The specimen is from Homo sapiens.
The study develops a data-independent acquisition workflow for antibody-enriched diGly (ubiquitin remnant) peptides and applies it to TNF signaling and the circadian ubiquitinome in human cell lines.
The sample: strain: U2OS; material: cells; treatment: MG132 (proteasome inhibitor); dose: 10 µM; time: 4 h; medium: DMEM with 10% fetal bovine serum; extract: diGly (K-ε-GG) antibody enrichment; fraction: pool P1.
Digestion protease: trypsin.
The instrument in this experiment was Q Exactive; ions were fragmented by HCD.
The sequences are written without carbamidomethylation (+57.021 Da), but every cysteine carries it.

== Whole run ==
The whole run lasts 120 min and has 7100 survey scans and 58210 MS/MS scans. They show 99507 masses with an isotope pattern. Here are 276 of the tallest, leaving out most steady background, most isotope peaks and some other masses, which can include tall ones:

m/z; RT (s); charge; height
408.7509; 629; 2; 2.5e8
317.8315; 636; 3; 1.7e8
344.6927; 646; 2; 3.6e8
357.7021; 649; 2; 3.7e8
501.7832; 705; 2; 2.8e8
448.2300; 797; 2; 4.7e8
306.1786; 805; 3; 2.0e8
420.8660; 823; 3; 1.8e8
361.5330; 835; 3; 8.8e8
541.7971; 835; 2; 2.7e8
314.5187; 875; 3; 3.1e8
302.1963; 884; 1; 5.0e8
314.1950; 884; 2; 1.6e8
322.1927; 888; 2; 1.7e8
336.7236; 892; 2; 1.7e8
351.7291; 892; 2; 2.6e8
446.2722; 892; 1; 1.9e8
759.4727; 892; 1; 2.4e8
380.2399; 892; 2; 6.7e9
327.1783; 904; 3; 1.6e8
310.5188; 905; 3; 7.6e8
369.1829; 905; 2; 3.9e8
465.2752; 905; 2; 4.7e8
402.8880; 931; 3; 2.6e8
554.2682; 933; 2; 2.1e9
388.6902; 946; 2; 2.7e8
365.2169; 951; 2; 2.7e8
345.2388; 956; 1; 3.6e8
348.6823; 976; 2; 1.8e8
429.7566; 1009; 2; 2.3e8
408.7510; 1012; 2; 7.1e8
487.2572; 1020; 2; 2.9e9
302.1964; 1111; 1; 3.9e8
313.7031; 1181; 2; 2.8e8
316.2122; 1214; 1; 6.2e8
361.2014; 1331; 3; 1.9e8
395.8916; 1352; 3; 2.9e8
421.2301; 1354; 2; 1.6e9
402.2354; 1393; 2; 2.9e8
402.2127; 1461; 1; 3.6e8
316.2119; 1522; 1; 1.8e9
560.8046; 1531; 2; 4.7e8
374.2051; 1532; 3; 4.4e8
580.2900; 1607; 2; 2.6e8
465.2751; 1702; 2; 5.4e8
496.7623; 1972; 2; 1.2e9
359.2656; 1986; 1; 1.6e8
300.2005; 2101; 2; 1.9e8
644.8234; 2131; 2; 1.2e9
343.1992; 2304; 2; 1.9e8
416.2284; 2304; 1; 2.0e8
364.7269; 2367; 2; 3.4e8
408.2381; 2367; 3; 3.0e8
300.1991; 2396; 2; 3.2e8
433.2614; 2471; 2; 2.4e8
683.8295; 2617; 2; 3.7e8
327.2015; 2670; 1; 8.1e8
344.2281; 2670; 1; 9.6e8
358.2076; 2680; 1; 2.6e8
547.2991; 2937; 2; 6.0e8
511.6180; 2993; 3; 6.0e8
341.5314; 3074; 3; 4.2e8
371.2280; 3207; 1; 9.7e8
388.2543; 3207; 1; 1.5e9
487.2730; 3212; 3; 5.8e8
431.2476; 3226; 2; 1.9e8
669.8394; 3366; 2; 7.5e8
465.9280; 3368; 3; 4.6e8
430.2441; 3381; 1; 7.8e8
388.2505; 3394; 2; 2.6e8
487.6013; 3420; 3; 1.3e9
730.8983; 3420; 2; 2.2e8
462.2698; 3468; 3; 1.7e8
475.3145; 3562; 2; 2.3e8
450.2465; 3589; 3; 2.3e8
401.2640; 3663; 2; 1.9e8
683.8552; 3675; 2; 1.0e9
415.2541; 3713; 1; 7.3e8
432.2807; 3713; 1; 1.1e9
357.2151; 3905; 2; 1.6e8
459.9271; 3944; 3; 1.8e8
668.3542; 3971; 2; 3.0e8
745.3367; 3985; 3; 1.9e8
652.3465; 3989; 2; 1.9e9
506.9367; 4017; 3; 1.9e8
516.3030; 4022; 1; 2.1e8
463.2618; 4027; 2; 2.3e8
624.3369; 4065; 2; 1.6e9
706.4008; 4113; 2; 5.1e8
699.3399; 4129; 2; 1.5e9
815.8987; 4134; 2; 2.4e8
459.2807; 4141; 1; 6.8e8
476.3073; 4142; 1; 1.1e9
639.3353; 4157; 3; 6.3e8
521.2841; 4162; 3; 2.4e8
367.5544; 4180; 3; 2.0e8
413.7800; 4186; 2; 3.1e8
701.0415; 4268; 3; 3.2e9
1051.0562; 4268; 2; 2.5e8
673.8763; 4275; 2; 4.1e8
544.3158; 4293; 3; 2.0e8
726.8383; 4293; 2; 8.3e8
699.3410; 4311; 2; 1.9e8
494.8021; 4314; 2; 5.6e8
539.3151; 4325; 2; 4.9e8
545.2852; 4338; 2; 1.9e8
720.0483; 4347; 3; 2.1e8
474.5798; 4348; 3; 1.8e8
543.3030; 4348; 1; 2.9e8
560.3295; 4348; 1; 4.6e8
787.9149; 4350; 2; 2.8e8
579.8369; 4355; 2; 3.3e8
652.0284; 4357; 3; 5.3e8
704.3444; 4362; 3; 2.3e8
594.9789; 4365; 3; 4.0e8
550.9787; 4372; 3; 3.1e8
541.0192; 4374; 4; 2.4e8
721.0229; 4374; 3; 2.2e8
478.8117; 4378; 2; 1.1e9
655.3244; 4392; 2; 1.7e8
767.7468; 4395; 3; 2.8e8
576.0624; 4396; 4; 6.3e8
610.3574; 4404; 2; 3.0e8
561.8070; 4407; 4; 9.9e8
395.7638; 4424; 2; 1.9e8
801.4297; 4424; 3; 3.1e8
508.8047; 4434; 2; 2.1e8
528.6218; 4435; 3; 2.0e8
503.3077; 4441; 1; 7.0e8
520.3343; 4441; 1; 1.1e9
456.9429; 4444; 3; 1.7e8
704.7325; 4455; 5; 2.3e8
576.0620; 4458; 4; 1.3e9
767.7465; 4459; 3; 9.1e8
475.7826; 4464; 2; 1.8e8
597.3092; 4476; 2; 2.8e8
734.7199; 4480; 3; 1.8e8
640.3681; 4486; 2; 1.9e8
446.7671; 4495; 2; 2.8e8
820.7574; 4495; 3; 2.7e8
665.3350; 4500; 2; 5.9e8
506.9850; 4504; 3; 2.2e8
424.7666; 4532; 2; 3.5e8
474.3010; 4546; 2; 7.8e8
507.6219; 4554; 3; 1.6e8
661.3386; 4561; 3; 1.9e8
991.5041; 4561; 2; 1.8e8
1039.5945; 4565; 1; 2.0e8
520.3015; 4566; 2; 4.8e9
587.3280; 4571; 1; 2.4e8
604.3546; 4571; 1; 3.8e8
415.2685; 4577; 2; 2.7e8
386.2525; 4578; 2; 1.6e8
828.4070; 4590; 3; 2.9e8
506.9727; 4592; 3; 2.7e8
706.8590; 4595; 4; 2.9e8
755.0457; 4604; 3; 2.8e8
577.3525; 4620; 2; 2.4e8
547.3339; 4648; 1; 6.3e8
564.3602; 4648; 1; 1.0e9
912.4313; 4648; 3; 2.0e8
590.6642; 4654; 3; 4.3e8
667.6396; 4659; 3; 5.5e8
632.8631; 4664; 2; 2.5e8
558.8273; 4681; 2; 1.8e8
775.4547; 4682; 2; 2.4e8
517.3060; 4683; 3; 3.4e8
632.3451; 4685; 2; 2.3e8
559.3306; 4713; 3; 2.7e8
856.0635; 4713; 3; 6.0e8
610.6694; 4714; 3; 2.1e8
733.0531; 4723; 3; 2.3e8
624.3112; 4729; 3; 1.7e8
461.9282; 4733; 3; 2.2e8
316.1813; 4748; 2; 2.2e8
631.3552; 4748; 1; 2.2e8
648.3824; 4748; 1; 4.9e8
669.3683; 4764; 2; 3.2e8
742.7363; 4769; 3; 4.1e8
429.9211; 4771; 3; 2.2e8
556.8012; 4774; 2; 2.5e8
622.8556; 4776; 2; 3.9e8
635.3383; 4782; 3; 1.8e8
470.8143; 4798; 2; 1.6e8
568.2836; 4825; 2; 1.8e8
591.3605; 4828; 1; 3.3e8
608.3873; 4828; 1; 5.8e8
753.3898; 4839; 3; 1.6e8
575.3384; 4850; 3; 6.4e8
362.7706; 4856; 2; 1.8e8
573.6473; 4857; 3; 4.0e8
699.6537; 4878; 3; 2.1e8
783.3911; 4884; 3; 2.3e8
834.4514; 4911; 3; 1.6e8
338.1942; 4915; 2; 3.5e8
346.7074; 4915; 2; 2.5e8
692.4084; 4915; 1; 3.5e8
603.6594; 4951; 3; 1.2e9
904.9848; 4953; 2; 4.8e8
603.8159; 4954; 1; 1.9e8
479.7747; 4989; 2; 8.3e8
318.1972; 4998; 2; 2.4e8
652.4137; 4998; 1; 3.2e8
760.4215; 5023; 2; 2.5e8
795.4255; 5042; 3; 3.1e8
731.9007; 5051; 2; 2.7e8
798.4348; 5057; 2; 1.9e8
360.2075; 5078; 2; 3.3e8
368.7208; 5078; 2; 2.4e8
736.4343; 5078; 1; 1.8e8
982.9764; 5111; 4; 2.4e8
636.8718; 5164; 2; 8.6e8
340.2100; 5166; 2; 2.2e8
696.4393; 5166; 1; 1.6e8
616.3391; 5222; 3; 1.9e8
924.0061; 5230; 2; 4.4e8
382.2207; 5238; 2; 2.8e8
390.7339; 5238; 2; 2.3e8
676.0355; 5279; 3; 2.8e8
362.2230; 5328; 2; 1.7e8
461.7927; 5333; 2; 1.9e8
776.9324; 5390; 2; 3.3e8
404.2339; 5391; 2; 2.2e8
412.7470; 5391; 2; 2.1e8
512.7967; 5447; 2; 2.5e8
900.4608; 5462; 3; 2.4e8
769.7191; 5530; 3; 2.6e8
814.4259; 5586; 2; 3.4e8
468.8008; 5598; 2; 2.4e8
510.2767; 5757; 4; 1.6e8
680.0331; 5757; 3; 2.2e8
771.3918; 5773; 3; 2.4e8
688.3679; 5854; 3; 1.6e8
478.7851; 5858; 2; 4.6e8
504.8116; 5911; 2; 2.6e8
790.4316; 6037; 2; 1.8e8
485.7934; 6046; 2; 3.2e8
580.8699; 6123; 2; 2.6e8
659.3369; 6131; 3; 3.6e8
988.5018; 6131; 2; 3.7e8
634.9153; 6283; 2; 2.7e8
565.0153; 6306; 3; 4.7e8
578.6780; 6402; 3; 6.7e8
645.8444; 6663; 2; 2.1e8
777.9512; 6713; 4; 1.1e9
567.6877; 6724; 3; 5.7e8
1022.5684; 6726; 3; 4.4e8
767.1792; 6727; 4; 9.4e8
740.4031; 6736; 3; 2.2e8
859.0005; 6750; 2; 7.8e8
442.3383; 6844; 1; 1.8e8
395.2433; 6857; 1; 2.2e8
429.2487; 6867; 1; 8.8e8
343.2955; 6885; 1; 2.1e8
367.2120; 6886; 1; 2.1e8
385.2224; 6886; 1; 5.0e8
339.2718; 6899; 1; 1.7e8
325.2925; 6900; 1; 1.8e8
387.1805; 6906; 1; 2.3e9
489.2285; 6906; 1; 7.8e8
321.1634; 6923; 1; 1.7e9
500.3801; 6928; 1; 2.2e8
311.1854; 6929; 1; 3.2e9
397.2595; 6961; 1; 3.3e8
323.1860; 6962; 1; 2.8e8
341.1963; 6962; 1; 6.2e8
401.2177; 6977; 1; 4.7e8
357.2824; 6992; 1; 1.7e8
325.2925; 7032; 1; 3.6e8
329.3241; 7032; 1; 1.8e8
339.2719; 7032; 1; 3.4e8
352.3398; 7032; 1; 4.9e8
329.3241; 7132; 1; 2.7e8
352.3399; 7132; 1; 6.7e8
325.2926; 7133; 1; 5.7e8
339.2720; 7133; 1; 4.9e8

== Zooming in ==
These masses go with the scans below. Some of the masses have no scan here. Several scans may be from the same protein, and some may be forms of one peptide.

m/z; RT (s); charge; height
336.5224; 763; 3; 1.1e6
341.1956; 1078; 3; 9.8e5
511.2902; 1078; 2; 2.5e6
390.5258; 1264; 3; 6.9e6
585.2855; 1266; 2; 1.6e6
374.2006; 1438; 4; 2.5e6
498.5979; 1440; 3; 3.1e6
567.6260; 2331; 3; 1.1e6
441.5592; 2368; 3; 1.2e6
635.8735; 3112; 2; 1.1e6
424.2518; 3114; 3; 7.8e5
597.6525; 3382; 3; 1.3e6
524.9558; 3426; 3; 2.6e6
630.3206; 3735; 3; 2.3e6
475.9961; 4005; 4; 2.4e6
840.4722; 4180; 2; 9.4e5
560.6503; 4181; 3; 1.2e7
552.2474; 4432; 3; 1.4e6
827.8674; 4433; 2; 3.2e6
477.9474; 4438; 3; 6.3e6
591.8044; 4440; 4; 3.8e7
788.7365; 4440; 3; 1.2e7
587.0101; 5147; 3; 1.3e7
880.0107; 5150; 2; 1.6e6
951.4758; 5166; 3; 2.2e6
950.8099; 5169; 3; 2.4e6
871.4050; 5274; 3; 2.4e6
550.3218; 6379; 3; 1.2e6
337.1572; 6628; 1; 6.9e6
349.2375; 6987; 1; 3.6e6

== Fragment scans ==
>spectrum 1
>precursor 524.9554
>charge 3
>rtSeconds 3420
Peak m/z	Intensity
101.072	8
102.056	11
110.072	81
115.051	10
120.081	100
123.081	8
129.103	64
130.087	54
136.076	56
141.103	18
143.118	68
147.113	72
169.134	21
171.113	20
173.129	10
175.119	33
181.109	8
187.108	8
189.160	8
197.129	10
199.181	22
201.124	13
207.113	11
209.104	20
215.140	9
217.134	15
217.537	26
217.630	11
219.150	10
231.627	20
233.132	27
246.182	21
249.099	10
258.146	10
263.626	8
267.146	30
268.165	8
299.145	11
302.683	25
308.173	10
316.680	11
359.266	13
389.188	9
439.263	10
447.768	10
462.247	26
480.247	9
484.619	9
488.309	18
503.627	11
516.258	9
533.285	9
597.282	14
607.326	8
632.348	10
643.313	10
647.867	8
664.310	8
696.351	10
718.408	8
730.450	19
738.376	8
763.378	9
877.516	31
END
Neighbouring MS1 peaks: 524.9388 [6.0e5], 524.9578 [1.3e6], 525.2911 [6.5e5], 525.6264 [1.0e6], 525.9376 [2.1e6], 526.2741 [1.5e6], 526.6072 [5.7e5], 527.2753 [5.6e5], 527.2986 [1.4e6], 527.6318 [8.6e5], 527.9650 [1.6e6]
Fragment ions:
147.11 → y(1)
246.18 → y(2)
359.27 → y(3)
488.31 → y(4)
730.45 → y(5)
877.52 → y(6)
439.26 → y(6)^2
389.19 → b(3)
263.63 → b(4)^2
597.28 → b(5)
299.15 → b(5)^2
696.35 → b(6)
129.10 → y(1)-18
130.09 → y(1)-17
647.87 → y(10)-18^2
197.13 → b(2)-64
462.25 → b(4)-64
533.29 → b(5)-64
632.35 → b(6)-64
233.13 → a(2)
503.63 → p-64^3
308.17 → int HAV
101.07 → immonium Q
102.06 → immonium E
110.07 → immonium H
120.08 → immonium F
Top candidate: M(ox)IQHAVFK(gg)ELVK, near certain, 99%
From: Signal recognition particle subunit SRP54 (SRP54, P61011)

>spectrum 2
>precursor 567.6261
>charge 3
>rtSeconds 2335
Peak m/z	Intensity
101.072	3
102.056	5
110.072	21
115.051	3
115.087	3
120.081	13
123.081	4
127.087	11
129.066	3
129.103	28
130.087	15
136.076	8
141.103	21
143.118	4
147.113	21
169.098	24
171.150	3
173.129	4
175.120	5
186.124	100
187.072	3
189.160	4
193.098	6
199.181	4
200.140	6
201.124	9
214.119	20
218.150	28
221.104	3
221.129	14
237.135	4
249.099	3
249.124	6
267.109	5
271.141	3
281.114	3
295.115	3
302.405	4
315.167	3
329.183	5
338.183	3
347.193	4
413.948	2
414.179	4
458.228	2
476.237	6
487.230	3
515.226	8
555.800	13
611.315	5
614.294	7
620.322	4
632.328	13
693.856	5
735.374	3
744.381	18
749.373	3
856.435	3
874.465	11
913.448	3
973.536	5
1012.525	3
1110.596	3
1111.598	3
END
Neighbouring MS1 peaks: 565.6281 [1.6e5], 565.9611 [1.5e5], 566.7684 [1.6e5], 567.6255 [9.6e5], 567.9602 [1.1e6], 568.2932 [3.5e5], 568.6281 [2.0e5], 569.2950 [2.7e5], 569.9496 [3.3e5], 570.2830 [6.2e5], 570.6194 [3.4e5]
Fragment ions:
147.11 → y(1)
218.15 → y(2)
347.19 → y(3)
476.24 → y(4)
632.33 → y(6)
874.47 → y(7)
973.54 → y(8)
1110.60 → y(9)
555.80 → y(9)^2
620.32 → y(10)^2
693.86 → y(11)^2
744.38 → y(12)^2
214.12 → b(2)
315.17 → b(3)
129.10 → y(1)-18
130.09 → y(1)-17
200.14 → y(2)-18
201.12 → y(2)-17
329.18 → y(3)-18
458.23 → y(4)-18
611.32 → y(10)-18^2
735.37 → y(12)-18^2
186.12 → a(2)
221.13 → int TF-28
237.14 → int HV
249.10 → int EH-18
249.12 → int TF
267.11 → int EH
414.18 → int FEH
515.23 → int TFEH
102.06 → immonium E
110.07 → immonium H
120.08 → immonium F
1111.60 → y(9)+i
Top candidate: NVTFEHVK(gg)GVEEAK, near certain, 99%
From: ATP-dependent zinc metalloprotease YME1L1 (YME1L1, Q96TA2)

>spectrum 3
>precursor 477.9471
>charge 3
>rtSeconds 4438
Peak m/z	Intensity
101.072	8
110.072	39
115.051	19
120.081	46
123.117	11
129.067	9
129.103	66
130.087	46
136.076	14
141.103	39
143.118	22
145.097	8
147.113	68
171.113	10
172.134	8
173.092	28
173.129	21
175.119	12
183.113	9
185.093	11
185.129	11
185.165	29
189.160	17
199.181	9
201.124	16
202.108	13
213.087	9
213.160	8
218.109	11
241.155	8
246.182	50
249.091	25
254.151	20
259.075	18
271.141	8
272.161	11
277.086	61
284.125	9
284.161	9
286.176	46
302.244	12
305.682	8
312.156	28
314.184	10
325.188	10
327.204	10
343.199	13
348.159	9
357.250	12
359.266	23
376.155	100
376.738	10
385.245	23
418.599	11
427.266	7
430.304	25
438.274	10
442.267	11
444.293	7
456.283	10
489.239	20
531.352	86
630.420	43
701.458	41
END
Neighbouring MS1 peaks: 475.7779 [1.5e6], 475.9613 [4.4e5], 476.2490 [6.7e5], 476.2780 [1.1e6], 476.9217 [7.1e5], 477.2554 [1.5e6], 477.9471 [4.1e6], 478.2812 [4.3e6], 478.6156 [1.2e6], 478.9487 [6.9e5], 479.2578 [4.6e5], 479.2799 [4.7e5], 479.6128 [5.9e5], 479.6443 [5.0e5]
Fragment ions:
147.11 → y(1)
246.18 → y(2)
359.27 → y(3)
430.30 → y(4)
531.35 → y(5)
630.42 → y(6)
701.46 → y(7)
277.09 → b(2)
376.16 → b(3)
489.24 → b(4)
129.10 → y(1)-18
130.09 → y(1)-17
213.09 → b(2)-64
259.08 → b(2)-18
312.16 → b(3)-64
249.09 → a(2)
348.16 → a(3)
143.12 → int AV-28
145.10 → int TA-28
171.11 → int AV
173.09 → int TA
173.13 → int VT-28
183.11 → int VT-18
185.13 → int AL
185.17 → int VL-28
201.12 → int VT
213.16 → int VL
254.15 → int AVT-18
272.16 → int AVT
286.18 → int TAL
314.18 → int K(gg)A
343.20 → int AVTA
385.25 → int VTAL
427.27 → int LK(gg)A
Top candidate: M(ox)EVLK(gg)AVTALVK, near certain, 99%
From: Importin-9 (IPO9, Q96P70)

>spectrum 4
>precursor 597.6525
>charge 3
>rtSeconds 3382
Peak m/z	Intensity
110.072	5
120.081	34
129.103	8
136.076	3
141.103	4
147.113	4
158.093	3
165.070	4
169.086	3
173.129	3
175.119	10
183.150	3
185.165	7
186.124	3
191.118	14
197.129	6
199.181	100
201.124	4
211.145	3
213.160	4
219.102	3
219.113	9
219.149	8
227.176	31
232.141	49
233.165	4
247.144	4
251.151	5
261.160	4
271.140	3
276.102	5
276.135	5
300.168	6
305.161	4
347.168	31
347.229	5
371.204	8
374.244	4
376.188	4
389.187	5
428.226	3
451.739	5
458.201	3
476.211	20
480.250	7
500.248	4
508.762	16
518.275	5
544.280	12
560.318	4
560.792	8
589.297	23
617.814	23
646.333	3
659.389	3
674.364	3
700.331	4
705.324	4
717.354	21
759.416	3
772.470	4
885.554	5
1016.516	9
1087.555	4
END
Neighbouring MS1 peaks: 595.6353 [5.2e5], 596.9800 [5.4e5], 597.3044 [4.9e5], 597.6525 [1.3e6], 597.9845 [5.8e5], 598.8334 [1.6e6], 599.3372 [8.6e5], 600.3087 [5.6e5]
Fragment ions: no assignments
Top candidate: unidentified

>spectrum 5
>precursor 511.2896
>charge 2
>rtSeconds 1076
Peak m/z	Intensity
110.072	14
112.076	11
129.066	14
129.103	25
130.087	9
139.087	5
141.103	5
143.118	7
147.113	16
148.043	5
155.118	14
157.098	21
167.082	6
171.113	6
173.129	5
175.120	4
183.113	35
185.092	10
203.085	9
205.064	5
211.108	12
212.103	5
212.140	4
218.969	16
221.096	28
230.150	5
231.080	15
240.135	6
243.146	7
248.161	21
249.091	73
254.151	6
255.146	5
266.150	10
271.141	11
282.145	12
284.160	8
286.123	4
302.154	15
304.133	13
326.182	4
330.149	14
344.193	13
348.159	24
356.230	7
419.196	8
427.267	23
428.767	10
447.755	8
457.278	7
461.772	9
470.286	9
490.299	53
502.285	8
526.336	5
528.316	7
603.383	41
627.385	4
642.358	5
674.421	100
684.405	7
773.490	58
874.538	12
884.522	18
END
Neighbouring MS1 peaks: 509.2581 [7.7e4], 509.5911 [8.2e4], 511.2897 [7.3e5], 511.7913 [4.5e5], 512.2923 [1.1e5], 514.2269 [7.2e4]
Fragment ions:
147.11 → y(1)
248.16 → y(2)
490.30 → y(3)
603.38 → y(4)
674.42 → y(5)
773.49 → y(6)
874.54 → y(7)
249.09 → b(2)
348.16 → b(3)
419.20 → b(4)
129.10 → y(1)-18
130.09 → y(1)-17
230.15 → y(2)-18
428.77 → y(7)-18^2
185.09 → b(2)-64
231.08 → b(2)-18
284.16 → b(3)-64
330.15 → b(3)-18
221.10 → a(2)
502.29 → p-18^2
143.12 → int VA-28
171.11 → int VA
326.18 → int K(gg)T-18
344.19 → int K(gg)T
356.23 → int LK(gg)
427.27 → int ALK(gg)
457.28 → int LK(gg)T
526.34 → int VALK(gg)
528.32 → int ALK(gg)T
Top candidate: M(ox)TVALK(gg)TK, near certain, 99%
From: TBC1 domain family member 23 (TBC1D23, Q9NUY8)

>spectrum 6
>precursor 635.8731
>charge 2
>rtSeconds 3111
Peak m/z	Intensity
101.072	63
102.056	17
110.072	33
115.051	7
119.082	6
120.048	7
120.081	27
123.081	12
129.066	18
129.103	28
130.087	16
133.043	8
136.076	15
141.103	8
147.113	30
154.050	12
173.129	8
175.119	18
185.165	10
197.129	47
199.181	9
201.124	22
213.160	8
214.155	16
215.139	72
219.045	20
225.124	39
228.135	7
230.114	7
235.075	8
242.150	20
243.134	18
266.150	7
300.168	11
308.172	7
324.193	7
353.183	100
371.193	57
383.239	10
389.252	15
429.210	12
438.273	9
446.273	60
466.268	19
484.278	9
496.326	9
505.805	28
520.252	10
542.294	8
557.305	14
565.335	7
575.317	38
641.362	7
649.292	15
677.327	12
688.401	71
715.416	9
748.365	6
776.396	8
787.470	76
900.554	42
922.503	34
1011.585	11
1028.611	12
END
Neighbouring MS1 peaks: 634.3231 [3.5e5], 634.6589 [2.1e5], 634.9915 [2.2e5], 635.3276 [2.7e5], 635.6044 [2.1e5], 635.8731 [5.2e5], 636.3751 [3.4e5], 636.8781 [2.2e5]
Fragment ions:
147.11 → y(1)
389.25 → y(2)
446.27 → y(3)
575.32 → y(4)
688.40 → y(5)
787.47 → y(6)
900.55 → y(7)
1028.61 → y(8)
243.13 → b(2)
371.19 → b(3)
484.28 → b(4)
129.10 → y(1)-18
130.09 → y(1)-17
557.31 → y(4)-18
1011.59 → y(8)-17
505.81 → y(8)-18^2
225.12 → b(2)-18
353.18 → b(3)-18
466.27 → b(4)-18
565.34 → b(5)-18
102.06 → a(1)
215.14 → a(2)
185.17 → int IV-28
213.16 → int IV
214.16 → int IQ-28
242.15 → int IQ
300.17 → int GK(gg)
429.21 → int EGK(gg)
542.29 → int LEGK(gg)
101.07 → immonium Q
Top candidate: EIQIVLEGK(gg)K, near certain, 99%
From: ATP-dependent zinc metalloprotease YME1L1 (YME1L1, Q96TA2)

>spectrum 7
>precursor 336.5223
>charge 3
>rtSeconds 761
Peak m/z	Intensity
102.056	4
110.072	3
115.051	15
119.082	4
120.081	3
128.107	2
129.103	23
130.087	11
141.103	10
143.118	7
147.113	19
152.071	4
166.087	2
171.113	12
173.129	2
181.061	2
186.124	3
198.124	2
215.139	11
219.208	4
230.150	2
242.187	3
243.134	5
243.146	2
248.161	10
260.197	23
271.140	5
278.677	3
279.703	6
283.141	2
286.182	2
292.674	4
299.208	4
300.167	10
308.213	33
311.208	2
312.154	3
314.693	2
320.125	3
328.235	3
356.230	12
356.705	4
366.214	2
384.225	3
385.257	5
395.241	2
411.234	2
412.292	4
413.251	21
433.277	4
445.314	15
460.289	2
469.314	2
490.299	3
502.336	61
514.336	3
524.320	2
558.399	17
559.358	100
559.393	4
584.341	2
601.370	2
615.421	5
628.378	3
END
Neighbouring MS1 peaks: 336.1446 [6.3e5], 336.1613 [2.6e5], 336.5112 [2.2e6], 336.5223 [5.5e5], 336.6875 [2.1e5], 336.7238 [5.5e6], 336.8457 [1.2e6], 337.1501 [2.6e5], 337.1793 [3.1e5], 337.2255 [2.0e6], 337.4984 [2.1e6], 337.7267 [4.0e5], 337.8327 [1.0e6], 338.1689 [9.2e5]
Fragment ions:
147.11 → y(1)
260.20 → y(2)
502.34 → y(4)
615.42 → y(5)
308.21 → y(5)^2
129.10 → y(1)-18
130.09 → y(1)-17
242.19 → y(2)-18
356.23 → int INK
413.25 → int GINK
469.31 → int INKL
Top candidate: DYGGINKLK, toss-up, 55% or another sequence or form, toss-up, 45%
From: Probable maltase-glucoamylase 2 (MGAM2, Q2M2H8), if the peptide is right

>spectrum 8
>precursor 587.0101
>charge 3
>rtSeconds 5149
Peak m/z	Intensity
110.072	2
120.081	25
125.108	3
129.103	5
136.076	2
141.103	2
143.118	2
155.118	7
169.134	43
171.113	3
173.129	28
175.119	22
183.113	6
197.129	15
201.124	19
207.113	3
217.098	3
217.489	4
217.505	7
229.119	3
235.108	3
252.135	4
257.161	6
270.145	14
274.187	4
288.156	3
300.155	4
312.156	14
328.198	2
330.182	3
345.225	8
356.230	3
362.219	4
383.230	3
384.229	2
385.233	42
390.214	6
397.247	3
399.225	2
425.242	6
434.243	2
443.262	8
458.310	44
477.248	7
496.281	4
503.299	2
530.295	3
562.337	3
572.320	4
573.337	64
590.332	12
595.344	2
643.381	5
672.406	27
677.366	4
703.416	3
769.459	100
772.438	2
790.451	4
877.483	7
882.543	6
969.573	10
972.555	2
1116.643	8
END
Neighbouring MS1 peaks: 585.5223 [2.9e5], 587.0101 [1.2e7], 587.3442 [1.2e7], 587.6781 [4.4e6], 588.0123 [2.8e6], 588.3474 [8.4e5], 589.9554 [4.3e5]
Fragment ions:
175.12 → y(1)
274.19 → y(2)
345.23 → y(3)
458.31 → y(4)
573.34 → y(5)
672.41 → y(6)
769.46 → y(7)
385.23 → y(7)^2
882.54 → y(8)
969.57 → y(9)
1116.64 → y(10)
201.12 → b(2)
288.16 → b(3)
643.38 → b(5)
790.45 → b(6)
877.48 → b(7)
257.16 → y(2)-17
328.20 → y(3)-17
183.11 → b(2)-18
270.15 → b(3)-18
383.23 → b(4)-18
772.44 → b(6)-18
972.56 → b(8)-18
173.13 → a(2)
143.12 → int AV-28
169.13 → int PV-28
171.11 → int AV
197.13 → int PV
207.11 → int FS-28
217.10 → int FS-18
229.12 → int DL
235.11 → int FS
300.16 → int DLA
312.16 → int PVD
356.23 → int LK(gg)
362.22 → int K(gg)F-28
390.21 → int K(gg)F
397.25 → int SLPV
399.23 → int VDLA
425.24 → int LPVD
443.26 → int SLK(gg)
477.25 → int K(gg)FS
496.28 → int PVDLA
503.30 → int LK(gg)F
530.30 → int SSLK(gg)
590.33 → int SLK(gg)F
595.34 → int PVDLAV
120.08 → immonium F
Top candidate: LSSLK(gg)FSLPVDLAVR, near certain, 99%
From: RUN domain-containing protein 1 (RUNDC1, Q96C34)

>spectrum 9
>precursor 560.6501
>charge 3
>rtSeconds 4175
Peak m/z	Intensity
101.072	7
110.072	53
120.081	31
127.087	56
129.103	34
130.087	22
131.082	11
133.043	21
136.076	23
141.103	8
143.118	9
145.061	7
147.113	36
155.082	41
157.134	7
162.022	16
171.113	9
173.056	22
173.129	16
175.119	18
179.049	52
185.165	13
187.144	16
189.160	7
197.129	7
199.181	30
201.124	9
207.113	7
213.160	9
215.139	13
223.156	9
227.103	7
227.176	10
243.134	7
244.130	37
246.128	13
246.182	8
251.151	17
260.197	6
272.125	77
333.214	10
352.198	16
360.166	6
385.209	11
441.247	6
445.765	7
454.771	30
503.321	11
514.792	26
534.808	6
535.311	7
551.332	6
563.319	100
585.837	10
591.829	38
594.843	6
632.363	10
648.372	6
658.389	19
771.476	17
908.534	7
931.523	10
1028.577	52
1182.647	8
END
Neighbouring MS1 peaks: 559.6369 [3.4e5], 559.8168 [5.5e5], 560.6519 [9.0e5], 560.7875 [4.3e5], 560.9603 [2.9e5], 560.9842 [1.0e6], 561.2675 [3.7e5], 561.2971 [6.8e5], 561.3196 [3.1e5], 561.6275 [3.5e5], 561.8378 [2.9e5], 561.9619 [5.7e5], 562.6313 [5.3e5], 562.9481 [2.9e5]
Fragment ions:
147.11 → y(1)
246.18 → y(2)
333.21 → y(3)
503.32 → y(5)
632.36 → y(6)
931.52 → y(8)
1028.58 → y(9)
514.79 → y(9)^2
563.32 → y(10)^2
1182.65 → y(11)
591.83 → y(11)^2
648.37 → y(12)^2
173.06 → b(2)
272.13 → b(3)
385.21 → b(4)
129.10 → y(1)-18
130.09 → y(1)-17
215.14 → y(4)-17^2
145.06 → a(2)
244.13 → a(3)
127.09 → int GP-28
143.12 → int LG-28
155.08 → int GP
171.11 → int LG
173.13 → int LS-28
185.17 → int VL-28
199.18 → int LL-28
201.12 → int LS
213.16 → int VL
227.18 → int LL
Top candidate: DGVLLGPPGK(gg)EGLSVK, near certain, 99%
From: AT-rich interactive domain-containing protein 5A (ARID5A, Q03989)

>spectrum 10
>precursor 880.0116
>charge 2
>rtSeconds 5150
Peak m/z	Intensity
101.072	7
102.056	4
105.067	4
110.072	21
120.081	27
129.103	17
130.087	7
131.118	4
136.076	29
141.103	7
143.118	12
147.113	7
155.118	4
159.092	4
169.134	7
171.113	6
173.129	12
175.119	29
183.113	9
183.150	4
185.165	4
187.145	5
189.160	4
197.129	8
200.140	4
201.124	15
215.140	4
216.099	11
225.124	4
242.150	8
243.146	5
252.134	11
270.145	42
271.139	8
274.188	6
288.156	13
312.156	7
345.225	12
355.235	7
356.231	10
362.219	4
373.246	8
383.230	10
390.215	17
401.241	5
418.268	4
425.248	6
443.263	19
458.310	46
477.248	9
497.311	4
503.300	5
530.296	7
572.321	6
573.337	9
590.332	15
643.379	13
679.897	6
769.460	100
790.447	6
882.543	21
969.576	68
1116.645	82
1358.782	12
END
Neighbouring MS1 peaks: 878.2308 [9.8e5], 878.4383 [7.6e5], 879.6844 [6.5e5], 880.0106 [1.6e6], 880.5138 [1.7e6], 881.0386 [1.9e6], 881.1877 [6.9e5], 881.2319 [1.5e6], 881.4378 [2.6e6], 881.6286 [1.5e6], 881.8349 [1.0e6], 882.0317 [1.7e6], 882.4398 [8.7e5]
The same neutral mass as scan 8, at another charge and at about the same time. Shared peaks include scan 8's y(2), y(3), y(4), y(5), y(7), y(8), y(9) and y(10).
Fragment ions:
175.12 → y(1)
274.19 → y(2)
345.23 → y(3)
458.31 → y(4)
573.34 → y(5)
769.46 → y(7)
882.54 → y(8)
969.58 → y(9)
1116.65 → y(10)
1358.78 → y(11)
679.90 → y(11)^2
201.12 → b(2)
288.16 → b(3)
401.24 → b(4)
643.38 → b(5)
790.45 → b(6)
183.11 → b(2)-18
270.15 → b(3)-18
383.23 → b(4)-18
173.13 → a(2)
373.25 → a(4)
143.12 → int AV-28
169.13 → int PV-28
171.11 → int AV
197.13 → int PV
312.16 → int PVD
356.23 → int LK(gg)
362.22 → int K(gg)F-28
390.22 → int K(gg)F
425.25 → int SLK(gg)-18
443.26 → int SLK(gg)
477.25 → int K(gg)FS
503.30 → int LK(gg)F
530.30 → int SSLK(gg)
590.33 → int SLK(gg)F
120.08 → immonium F
Top candidate: LSSLK(gg)FSLPVDLAVR, near certain, 99%
From: RUN domain-containing protein 1 (RUNDC1, Q96C34)

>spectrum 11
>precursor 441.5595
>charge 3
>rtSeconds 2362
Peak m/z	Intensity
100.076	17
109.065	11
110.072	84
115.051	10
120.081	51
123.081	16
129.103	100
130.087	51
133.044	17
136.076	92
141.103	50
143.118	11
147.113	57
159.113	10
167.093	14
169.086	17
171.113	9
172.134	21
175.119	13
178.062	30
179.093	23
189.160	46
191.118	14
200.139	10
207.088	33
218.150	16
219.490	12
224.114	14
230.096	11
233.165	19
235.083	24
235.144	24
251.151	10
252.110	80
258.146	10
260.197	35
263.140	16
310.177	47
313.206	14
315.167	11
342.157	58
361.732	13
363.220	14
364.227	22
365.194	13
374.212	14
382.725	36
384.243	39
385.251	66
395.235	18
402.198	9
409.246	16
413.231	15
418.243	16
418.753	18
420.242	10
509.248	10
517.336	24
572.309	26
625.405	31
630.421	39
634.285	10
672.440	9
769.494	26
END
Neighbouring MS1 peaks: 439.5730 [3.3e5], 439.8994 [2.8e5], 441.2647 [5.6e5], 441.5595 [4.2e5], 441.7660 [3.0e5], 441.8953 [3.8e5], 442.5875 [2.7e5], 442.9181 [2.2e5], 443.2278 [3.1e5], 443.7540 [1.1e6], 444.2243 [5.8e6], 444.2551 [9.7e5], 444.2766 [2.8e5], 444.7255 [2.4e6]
Fragment ions: no assignments
Top candidate: no confident match

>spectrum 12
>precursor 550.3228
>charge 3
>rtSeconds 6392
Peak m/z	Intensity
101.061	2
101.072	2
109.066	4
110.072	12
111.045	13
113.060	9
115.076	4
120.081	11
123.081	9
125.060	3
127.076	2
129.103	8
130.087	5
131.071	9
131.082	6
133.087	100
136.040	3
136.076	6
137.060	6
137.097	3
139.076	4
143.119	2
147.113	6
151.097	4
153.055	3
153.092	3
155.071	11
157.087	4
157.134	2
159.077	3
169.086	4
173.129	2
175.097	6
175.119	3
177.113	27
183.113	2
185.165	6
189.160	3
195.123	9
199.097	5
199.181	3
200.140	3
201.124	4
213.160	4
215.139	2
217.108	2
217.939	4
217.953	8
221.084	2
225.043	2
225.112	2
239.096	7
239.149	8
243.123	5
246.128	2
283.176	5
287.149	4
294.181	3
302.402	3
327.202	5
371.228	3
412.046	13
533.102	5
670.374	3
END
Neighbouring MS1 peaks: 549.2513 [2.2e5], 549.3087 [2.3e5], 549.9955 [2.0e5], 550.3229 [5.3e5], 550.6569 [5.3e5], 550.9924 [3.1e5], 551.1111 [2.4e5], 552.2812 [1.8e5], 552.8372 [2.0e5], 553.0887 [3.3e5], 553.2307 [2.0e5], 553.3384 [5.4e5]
Fragment ions: no assignments
Top candidate: no reliable match

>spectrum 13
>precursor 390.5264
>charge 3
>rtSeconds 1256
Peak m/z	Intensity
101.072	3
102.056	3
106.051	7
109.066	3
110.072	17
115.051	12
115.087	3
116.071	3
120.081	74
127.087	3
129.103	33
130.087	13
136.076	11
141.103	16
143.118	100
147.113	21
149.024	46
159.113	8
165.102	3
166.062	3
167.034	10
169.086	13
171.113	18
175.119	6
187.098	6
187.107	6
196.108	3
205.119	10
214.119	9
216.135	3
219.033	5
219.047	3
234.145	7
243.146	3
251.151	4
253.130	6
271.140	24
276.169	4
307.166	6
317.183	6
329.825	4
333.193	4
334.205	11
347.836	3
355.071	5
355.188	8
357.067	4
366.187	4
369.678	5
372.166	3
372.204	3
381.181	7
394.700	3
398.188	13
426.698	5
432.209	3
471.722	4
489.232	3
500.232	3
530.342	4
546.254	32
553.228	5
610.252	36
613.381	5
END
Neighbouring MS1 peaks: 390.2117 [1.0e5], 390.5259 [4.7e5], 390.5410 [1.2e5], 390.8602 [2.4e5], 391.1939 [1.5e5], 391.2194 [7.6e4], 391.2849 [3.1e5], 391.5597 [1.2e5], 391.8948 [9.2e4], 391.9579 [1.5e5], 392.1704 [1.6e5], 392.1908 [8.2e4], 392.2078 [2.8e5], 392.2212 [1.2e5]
Fragment ions:
147.11 → y(1)
234.15 → y(2)
381.18 → y(3)
553.23 → y(5)
610.25 → y(6)
426.70 → y(7)^2
500.23 → y(8)^2
171.11 → b(2)
129.10 → y(1)-18
130.09 → y(1)-17
216.14 → y(2)-18
317.18 → y(3)-64
432.21 → y(4)-64
489.23 → y(5)-64
546.25 → y(6)-64
394.70 → y(7)-64^2
143.12 → a(2)
115.05 → int GG
120.08 → immonium F
Top candidate: GLFK(gg)GGDM(ox)SK, near certain, 99%
From: Signal recognition particle subunit SRP54 (SRP54, P61011)

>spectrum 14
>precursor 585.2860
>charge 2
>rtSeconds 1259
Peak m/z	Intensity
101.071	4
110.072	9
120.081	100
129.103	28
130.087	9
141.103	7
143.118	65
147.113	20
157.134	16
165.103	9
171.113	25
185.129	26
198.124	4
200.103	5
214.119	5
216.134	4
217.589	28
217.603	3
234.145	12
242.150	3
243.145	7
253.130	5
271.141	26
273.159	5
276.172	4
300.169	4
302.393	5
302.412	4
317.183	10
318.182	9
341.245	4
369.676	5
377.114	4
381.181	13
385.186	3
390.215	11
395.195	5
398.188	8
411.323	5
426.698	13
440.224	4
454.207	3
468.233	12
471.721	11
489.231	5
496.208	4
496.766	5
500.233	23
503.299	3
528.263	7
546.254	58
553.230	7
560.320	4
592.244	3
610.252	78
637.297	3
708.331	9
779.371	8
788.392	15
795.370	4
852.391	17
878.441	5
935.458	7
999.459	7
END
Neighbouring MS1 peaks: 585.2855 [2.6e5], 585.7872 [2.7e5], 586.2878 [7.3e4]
The same neutral mass as scan 13, at another charge and at about the same time. Recurring here: that scan's b(2), y(1), y(2), y(3), y(5), y(6), y(7)^2 and y(8)^2.
Fragment ions:
147.11 → y(1)
234.15 → y(2)
381.18 → y(3)
496.21 → y(4)
553.23 → y(5)
610.25 → y(6)
852.39 → y(7)
426.70 → y(7)^2
999.46 → y(8)
500.23 → y(8)^2
171.11 → b(2)
318.18 → b(3)
560.32 → b(4)
395.20 → b(7)^2
129.10 → y(1)-18
130.09 → y(1)-17
216.13 → y(2)-18
317.18 → y(3)-64
489.23 → y(5)-64
546.25 → y(6)-64
592.24 → y(6)-18
788.39 → y(7)-64
935.46 → y(8)-64
468.23 → y(8)-64^2
300.17 → b(3)-18
143.12 → a(2)
377.11 → int GGDM(ox)
390.22 → int FK(gg)
503.30 → int LFK(gg)
120.08 → immonium F
Top candidate: GLFK(gg)GGDM(ox)SK, near certain, 99%
From: Signal recognition particle subunit SRP54 (SRP54, P61011)

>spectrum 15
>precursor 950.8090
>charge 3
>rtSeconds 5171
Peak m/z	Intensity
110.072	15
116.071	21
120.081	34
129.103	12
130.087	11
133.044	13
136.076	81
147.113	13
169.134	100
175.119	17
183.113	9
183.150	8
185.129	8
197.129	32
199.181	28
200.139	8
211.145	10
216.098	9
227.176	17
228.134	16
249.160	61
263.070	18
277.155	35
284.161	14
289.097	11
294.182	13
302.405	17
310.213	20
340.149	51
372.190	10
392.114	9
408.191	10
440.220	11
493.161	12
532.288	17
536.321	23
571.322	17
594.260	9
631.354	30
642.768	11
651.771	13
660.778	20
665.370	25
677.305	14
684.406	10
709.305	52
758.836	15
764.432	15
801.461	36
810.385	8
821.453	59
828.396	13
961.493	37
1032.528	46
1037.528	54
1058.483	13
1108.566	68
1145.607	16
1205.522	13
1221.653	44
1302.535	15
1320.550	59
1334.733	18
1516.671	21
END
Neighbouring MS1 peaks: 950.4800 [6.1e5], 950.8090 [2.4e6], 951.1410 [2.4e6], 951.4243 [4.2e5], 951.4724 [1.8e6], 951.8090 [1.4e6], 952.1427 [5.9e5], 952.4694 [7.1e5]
Fragment ions:
147.11 → y(1)
294.18 → y(2)
536.32 → y(3)
665.37 → y(4)
764.43 → y(5)
821.45 → y(6)
1037.53 → y(8)
1108.57 → y(9)
1221.65 → y(10)
1334.73 → y(11)
961.49 → y(16)^2
211.15 → b(2)
828.40 → b(7)
1058.48 → b(9)
1205.52 → b(10)
1320.55 → b(11)
1516.67 → b(13)
129.10 → y(1)-18
130.09 → y(1)-17
277.16 → y(2)-17
810.39 → b(7)-18
1302.54 → b(11)-18
183.15 → a(2)
169.13 → int PV-28
185.13 → int IA
197.13 → int PV
199.18 → int II-28
227.18 → int II
263.07 → int M(ox)D
310.21 → int PVI
372.19 → int EK(gg)
392.11 → int EM(ox)D
408.19 → int PFY
493.16 → int TEM(ox)D
120.08 → immonium F
136.08 → immonium Y
Top candidate: IPFYGSYTEM(ox)DPVIIASEGVEK(gg)FK, very likely, 90%
From: Signal recognition particle subunit SRP54 (SRP54, P61011)

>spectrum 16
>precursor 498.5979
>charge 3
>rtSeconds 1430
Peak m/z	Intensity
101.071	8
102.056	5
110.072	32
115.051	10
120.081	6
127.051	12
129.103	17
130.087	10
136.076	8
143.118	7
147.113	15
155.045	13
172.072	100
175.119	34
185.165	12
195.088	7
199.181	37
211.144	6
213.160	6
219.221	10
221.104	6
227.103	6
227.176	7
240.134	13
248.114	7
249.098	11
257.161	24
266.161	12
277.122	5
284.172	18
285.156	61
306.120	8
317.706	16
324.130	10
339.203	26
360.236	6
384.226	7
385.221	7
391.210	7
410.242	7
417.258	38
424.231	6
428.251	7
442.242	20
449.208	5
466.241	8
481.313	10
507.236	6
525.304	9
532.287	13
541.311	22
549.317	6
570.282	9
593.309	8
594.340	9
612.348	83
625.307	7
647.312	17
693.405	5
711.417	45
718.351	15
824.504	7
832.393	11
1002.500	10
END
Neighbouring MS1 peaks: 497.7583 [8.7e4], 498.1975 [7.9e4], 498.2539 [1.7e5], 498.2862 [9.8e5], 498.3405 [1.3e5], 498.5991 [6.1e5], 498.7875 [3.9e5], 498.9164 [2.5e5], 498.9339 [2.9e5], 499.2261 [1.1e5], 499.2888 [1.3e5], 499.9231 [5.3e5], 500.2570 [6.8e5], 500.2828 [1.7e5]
Fragment ions:
175.12 → y(1)
417.26 → y(2)
532.29 → y(3)
647.31 → y(4)
718.35 → y(5)
832.39 → y(6)
1002.50 → y(8)
570.28 → y(9)^2
227.18 → b(2)
549.32 → b(5)
625.31 → y(10)-18^2
199.18 → a(2)
285.16 → int GIN
101.07 → immonium Q
110.07 → immonium H
Top candidate: LLQHGINADDK(gg)R, near certain, 99%
From: Importin-9 (IPO9, Q96P70)

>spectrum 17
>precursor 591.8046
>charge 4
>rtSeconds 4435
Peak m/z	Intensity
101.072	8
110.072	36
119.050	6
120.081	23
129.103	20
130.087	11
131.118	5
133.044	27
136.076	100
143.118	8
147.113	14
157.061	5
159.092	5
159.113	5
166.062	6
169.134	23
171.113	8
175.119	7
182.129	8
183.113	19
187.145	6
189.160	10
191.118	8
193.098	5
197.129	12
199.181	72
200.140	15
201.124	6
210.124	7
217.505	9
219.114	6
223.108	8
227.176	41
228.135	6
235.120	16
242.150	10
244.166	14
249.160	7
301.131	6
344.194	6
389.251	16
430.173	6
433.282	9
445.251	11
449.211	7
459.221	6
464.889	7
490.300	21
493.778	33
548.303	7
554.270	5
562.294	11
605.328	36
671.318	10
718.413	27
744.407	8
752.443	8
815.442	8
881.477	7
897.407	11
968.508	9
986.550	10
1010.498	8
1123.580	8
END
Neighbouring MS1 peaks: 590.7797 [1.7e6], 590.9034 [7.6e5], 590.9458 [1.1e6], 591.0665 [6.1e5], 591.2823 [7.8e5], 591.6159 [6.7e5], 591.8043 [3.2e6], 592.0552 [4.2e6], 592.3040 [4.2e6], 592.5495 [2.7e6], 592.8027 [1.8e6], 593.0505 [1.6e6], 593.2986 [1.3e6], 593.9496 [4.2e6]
Fragment ions:
147.11 → y(1)
389.25 → y(2)
490.30 → y(3)
605.33 → y(4)
718.41 → y(5)
881.48 → y(6)
968.51 → y(7)
227.18 → b(2)
1123.58 → b(9)
562.29 → b(9)^2
129.10 → y(1)-18
130.09 → y(1)-17
199.18 → a(2)
242.15 → int IQ
301.13 → int YH
344.19 → int TK(gg)
430.17 → int YHE
459.22 → int DTK(gg)
101.07 → immonium Q
110.07 → immonium H
133.04 → immonium C(cam)
136.08 → immonium Y
Top candidate: LLIQYHEPELCSYLDTK(gg)K, near certain, 99%
From: TBC1 domain family member 23 (TBC1D23, Q9NUY8)

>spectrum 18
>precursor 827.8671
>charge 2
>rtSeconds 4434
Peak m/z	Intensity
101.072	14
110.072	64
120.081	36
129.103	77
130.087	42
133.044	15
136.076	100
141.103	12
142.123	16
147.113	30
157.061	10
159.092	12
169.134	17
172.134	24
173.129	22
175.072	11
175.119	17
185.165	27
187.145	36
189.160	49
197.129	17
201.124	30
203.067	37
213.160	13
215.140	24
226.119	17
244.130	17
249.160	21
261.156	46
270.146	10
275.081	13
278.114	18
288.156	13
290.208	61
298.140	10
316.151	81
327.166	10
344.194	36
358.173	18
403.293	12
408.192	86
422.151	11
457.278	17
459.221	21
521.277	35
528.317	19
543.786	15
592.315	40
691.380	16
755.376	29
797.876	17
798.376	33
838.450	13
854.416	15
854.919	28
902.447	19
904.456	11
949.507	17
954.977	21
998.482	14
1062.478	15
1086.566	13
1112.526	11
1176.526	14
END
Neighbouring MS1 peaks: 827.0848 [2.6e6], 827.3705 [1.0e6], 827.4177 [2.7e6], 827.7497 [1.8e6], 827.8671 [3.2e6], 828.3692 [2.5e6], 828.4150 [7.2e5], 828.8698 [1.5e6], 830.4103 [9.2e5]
Fragment ions:
147.11 → y(1)
261.16 → y(2)
408.19 → y(3)
521.28 → y(4)
592.32 → y(5)
755.38 → y(6)
902.45 → y(7)
1062.48 → y(8)
1176.53 → y(9)
203.07 → b(2)
316.15 → b(3)
129.10 → y(1)-18
130.09 → y(1)-17
244.13 → y(2)-17
344.19 → y(3)-64
457.28 → y(4)-64
528.32 → y(5)-64
691.38 → y(6)-64
838.45 → y(7)-64
998.48 → y(8)-64
1112.53 → y(9)-64
298.14 → b(3)-18
175.07 → a(2)
288.16 → a(3)
422.15 → int NCF
120.08 → immonium F
133.04 → immonium C(cam)
136.08 → immonium Y
Top candidate: SDLYNCFYAIM(ox)NK, near certain, 99%
From: TBC1 domain family member 23 (TBC1D23, Q9NUY8)

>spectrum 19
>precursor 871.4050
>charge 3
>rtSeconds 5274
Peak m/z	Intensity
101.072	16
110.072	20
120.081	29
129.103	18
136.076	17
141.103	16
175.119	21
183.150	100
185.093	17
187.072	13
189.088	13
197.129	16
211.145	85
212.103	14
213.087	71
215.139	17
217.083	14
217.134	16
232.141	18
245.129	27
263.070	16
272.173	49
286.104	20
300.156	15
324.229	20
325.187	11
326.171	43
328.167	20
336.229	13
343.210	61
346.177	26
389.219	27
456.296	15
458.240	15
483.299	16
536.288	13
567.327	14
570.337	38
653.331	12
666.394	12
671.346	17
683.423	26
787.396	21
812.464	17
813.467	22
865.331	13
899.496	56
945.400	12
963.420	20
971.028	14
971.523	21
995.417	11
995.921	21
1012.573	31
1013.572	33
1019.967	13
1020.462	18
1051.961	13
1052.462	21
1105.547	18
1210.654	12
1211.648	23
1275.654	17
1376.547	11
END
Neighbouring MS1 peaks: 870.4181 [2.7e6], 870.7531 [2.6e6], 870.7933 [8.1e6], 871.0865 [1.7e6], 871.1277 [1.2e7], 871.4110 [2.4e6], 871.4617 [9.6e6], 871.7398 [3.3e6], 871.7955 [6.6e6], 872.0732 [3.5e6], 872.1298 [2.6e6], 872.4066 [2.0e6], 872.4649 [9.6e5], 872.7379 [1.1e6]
Fragment ions:
175.12 → y(1)
232.14 → y(2)
458.24 → y(4)
865.33 → y(7)
995.42 → y(17)^2
1051.96 → y(18)^2
187.07 → b(2)
300.16 → b(3)
1376.55 → y(12)-64
963.42 → y(17)-64^2
1019.97 → y(18)-64^2
110.07 → immonium H
120.08 → immonium F
995.92 → y(17)^2+i
1020.46 → y(18)-64^2+i
1052.46 → y(18)^2+i
Top candidate: ADLPLLTSTFLGSHM(ox)FSCCPEGR, very likely, 90%
From: Eukaryotic translation initiation factor 2D (EIF2D, P41214)

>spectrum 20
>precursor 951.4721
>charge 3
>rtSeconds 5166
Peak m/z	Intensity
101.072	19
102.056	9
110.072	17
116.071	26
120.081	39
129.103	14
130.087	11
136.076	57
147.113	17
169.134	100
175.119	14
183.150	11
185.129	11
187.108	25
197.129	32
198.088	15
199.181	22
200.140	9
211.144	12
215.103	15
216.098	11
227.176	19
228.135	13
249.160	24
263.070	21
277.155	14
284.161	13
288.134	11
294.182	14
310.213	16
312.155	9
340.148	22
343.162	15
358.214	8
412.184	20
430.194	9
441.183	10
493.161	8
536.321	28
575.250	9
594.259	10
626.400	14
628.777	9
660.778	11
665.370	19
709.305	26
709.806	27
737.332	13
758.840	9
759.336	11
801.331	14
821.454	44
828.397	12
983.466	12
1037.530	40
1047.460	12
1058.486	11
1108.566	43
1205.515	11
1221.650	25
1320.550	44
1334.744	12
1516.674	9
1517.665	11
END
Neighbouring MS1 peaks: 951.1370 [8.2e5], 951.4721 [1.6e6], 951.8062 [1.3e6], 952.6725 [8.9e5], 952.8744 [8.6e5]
Fragment ions:
147.11 → y(1)
294.18 → y(2)
536.32 → y(3)
665.37 → y(4)
821.45 → y(6)
1037.53 → y(8)
1108.57 → y(9)
1221.65 → y(10)
1334.74 → y(11)
211.14 → b(2)
358.21 → b(3)
828.40 → b(7)
1058.49 → b(9)
1205.52 → b(10)
1320.55 → b(11)
1516.67 → b(13)
129.10 → y(1)-18
130.09 → y(1)-17
277.16 → y(2)-17
183.15 → a(2)
310.21 → int PVI
312.16 → int DPV
493.16 → int TEM(ox)D
102.06 → immonium E
120.08 → immonium F
136.08 → immonium Y
1517.67 → b(13)+i
Top candidate: IPFYGSYTEM(ox)DPVIIASEGVEK(gg)FK via the M+2 peak, near certain, 99%
From: Signal recognition particle subunit SRP54 (SRP54, P61011)

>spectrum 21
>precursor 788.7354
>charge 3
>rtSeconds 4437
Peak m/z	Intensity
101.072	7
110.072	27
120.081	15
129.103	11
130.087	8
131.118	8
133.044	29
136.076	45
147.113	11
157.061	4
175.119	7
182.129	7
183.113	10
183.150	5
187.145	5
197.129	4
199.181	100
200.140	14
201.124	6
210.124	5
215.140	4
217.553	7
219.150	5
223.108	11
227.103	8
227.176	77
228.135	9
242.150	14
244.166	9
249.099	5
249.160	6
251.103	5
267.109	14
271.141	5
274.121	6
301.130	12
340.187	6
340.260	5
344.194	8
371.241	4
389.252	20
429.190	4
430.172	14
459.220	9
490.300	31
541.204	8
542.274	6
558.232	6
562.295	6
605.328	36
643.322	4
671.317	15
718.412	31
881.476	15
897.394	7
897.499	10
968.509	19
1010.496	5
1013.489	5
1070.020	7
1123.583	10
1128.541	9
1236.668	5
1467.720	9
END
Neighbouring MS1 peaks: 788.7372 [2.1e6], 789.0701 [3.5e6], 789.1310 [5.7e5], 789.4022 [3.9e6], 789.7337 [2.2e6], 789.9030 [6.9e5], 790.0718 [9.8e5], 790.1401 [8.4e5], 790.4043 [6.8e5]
Same neutral mass as scan 17, at another charge and at about the same time. The peaks in common include scan 17's b(9)^2, y(1), y(2), y(3), y(4), y(5), y(6) and y(7).
Fragment ions:
147.11 → y(1)
389.25 → y(2)
490.30 → y(3)
605.33 → y(4)
718.41 → y(5)
881.48 → y(6)
968.51 → y(7)
1128.54 → y(8)
1467.72 → y(11)
227.18 → b(2)
340.26 → b(3)
1123.58 → b(9)
562.30 → b(9)^2
1236.67 → b(10)
129.10 → y(1)-18
130.09 → y(1)-17
371.24 → y(2)-18
199.18 → a(2)
223.11 → int SY-28
227.10 → int EP
242.15 → int IQ
249.10 → int HE-18
251.10 → int SY
267.11 → int HE
274.12 → int LC
301.13 → int YH
340.19 → int PEL
344.19 → int TK(gg)
429.19 → int QYH
430.17 → int YHE
459.22 → int DTK(gg)
542.27 → int IQYH
558.23 → int QYHE
101.07 → immonium Q
110.07 → immonium H
133.04 → immonium C(cam)
136.08 → immonium Y
Top candidate: LLIQYHEPELCSYLDTK(gg)K, near certain, 99%
From: TBC1 domain family member 23 (TBC1D23, Q9NUY8)

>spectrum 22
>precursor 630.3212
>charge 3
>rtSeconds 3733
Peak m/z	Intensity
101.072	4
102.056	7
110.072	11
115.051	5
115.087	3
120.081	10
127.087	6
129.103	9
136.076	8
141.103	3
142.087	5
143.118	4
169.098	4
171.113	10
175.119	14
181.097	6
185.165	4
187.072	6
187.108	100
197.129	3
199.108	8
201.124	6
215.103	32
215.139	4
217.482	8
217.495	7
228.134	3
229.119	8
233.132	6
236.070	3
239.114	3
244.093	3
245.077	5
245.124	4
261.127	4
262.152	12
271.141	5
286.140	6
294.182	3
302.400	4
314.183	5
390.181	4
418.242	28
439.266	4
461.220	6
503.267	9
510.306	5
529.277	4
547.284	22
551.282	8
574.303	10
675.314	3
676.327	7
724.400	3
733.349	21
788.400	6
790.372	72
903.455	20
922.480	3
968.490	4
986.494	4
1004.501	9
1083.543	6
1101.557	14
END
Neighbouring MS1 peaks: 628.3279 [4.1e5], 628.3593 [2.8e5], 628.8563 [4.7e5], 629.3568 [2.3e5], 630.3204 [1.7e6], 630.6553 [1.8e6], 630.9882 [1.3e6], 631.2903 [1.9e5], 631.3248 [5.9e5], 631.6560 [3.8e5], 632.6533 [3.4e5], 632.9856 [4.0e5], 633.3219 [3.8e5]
Fragment ions:
175.12 → y(1)
262.15 → y(2)
418.24 → y(4)
547.28 → y(5)
676.33 → y(6)
733.35 → y(7)
790.37 → y(8)
903.46 → y(9)
1004.50 → y(10)
1101.56 → y(11)
551.28 → y(11)^2
215.10 → b(2)
286.14 → b(3)
675.31 → b(5)
788.40 → b(6)
986.49 → b(8)
245.12 → y(2)-17
529.28 → y(5)-18
1083.54 → y(11)-18
724.40 → b(6)-64
968.49 → b(8)-18
187.11 → a(2)
115.05 → int GG
143.12 → int VA-28
171.11 → int VA
181.10 → int PT-18
187.07 → int GE
197.13 → int TL-18
199.11 → int PT
215.14 → int TL
228.13 → int LGG
233.13 → int M(ox)L-28
244.09 → int GGE
261.13 → int M(ox)L
314.18 → int AK(gg)
390.18 → int K(gg)M(ox)
461.22 → int AK(gg)M(ox)
503.27 → int K(gg)M(ox)L
574.30 → int AK(gg)M(ox)L
102.06 → immonium E
Top candidate: DVAK(gg)M(ox)LPTLGGEEGVSR, near certain, 99%
From: General transcription factor 3C polypeptide 5 (GTF3C5, Q9Y5Q8)

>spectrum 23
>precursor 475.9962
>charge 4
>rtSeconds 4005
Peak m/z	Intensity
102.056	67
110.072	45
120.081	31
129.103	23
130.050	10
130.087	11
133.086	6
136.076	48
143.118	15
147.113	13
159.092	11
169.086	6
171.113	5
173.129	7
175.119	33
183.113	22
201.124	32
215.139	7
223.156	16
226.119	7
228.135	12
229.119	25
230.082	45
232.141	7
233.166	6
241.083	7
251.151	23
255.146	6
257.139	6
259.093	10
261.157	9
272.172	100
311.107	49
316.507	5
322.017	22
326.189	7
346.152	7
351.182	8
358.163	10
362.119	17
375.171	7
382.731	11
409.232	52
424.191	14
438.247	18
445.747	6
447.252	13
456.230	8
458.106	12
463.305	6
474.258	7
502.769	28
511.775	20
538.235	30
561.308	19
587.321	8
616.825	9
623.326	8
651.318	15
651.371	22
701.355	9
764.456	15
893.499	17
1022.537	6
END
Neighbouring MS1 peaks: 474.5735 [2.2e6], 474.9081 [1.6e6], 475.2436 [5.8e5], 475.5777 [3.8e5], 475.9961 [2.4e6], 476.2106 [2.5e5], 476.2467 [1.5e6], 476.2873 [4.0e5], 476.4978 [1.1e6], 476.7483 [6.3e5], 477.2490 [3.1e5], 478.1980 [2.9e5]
Fragment ions:
175.12 → y(1)
272.17 → y(2)
409.23 → y(3)
651.37 → y(4)
326.19 → y(4)^2
764.46 → y(5)
382.73 → y(5)^2
893.50 → y(6)
447.25 → y(6)^2
1022.54 → y(7)
511.78 → y(7)^2
561.31 → y(8)^2
311.11 → b(2)
424.19 → b(3)
538.24 → b(4)
651.32 → b(5)
255.15 → y(2)-17
438.25 → y(6)-18^2
502.77 → y(7)-18^2
616.83 → y(9)-18^2
587.32 → b(5)-64
623.33 → a(5)
201.12 → int EV-28
228.14 → int IN
229.12 → int EV
241.08 → int EE-18
259.09 → int EE
358.16 → int EVE
375.17 → int M(ox)IN
102.06 → immonium E
110.07 → immonium H
136.08 → immonium Y
Top candidate: YM(ox)INLEVEELK(gg)HPR, near certain, 99%
From: Testis-specific Y-encoded-like protein 4 (TSPYL4, Q9UJ04)

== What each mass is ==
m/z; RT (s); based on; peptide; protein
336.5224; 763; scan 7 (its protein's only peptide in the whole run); DYGGINKLK (uncertain); MGAM2, if the peptide is right (rests on one peptide)
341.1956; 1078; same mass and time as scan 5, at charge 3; M(ox)TVALK(gg)TK; TBC1D23
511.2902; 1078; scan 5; M(ox)TVALK(gg)TK; TBC1D23
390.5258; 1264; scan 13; GLFK(gg)GGDM(ox)SK; SRP54
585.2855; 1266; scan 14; GLFK(gg)GGDM(ox)SK; SRP54
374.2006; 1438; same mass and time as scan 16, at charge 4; LLQHGINADDK(gg)R; IPO9
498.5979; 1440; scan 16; LLQHGINADDK(gg)R; IPO9
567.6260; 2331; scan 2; NVTFEHVK(gg)GVEEAK; YME1L1
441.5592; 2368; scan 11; no label; -
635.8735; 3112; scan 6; EIQIVLEGK(gg)K; YME1L1
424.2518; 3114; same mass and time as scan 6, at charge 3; EIQIVLEGK(gg)K; YME1L1
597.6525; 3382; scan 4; no label; -
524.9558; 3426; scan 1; M(ox)IQHAVFK(gg)ELVK; SRP54
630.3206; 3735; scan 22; DVAK(gg)M(ox)LPTLGGEEGVSR; GTF3C5
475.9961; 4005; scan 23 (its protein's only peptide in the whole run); YM(ox)INLEVEELK(gg)HPR; TSPYL4 (rests on one peptide)
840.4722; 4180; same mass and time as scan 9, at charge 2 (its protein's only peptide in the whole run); DGVLLGPPGK(gg)EGLSVK; ARID5A (rests on one peptide)
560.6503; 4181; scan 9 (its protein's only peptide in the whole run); DGVLLGPPGK(gg)EGLSVK; ARID5A (rests on one peptide)
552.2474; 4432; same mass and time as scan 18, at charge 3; SDLYNCFYAIM(ox)NK; TBC1D23
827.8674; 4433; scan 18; SDLYNCFYAIM(ox)NK; TBC1D23
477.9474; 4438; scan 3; M(ox)EVLK(gg)AVTALVK; IPO9
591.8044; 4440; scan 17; LLIQYHEPELCSYLDTK(gg)K; TBC1D23
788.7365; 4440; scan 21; LLIQYHEPELCSYLDTK(gg)K; TBC1D23
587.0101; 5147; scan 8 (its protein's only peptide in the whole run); LSSLK(gg)FSLPVDLAVR; RUNDC1 (rests on one peptide)
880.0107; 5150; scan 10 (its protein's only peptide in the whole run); LSSLK(gg)FSLPVDLAVR; RUNDC1 (rests on one peptide)
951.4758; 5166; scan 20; IPFYGSYTEM(ox)DPVIIASEGVEK(gg)FK via the M+2 peak; SRP54
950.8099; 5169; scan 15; IPFYGSYTEM(ox)DPVIIASEGVEK(gg)FK; SRP54
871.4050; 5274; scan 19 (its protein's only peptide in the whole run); ADLPLLTSTFLGSHM(ox)FSCCPEGR; EIF2D (rests on one peptide)
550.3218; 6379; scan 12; no label; -
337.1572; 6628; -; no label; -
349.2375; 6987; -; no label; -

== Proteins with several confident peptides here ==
- Scans 1, 13, 14, 15 and 20: 3 peptides of Signal recognition particle subunit SRP54 (SRP54, P61011). These scans cover residues 74-85, 157-180 and 439-448 of its 504 residues.
- Scans 2 and 6: 2 peptides of ATP-dependent zinc metalloprotease YME1L1 (YME1L1, Q96TA2). These scans cover residues 335-348 and 760-769 of its 773 residues.
- Scans 3 and 16: 2 peptides of Importin-9 (IPO9, Q96P70). These scans cover residues 266-277 and 866-877 of its 1041 residues.
- Scans 5, 17, 18 and 21: 3 peptides of TBC1 domain family member 23 (TBC1D23, Q9NUY8). These scans cover residues 143-155, 173-190 and 490-497 of its 699 residues.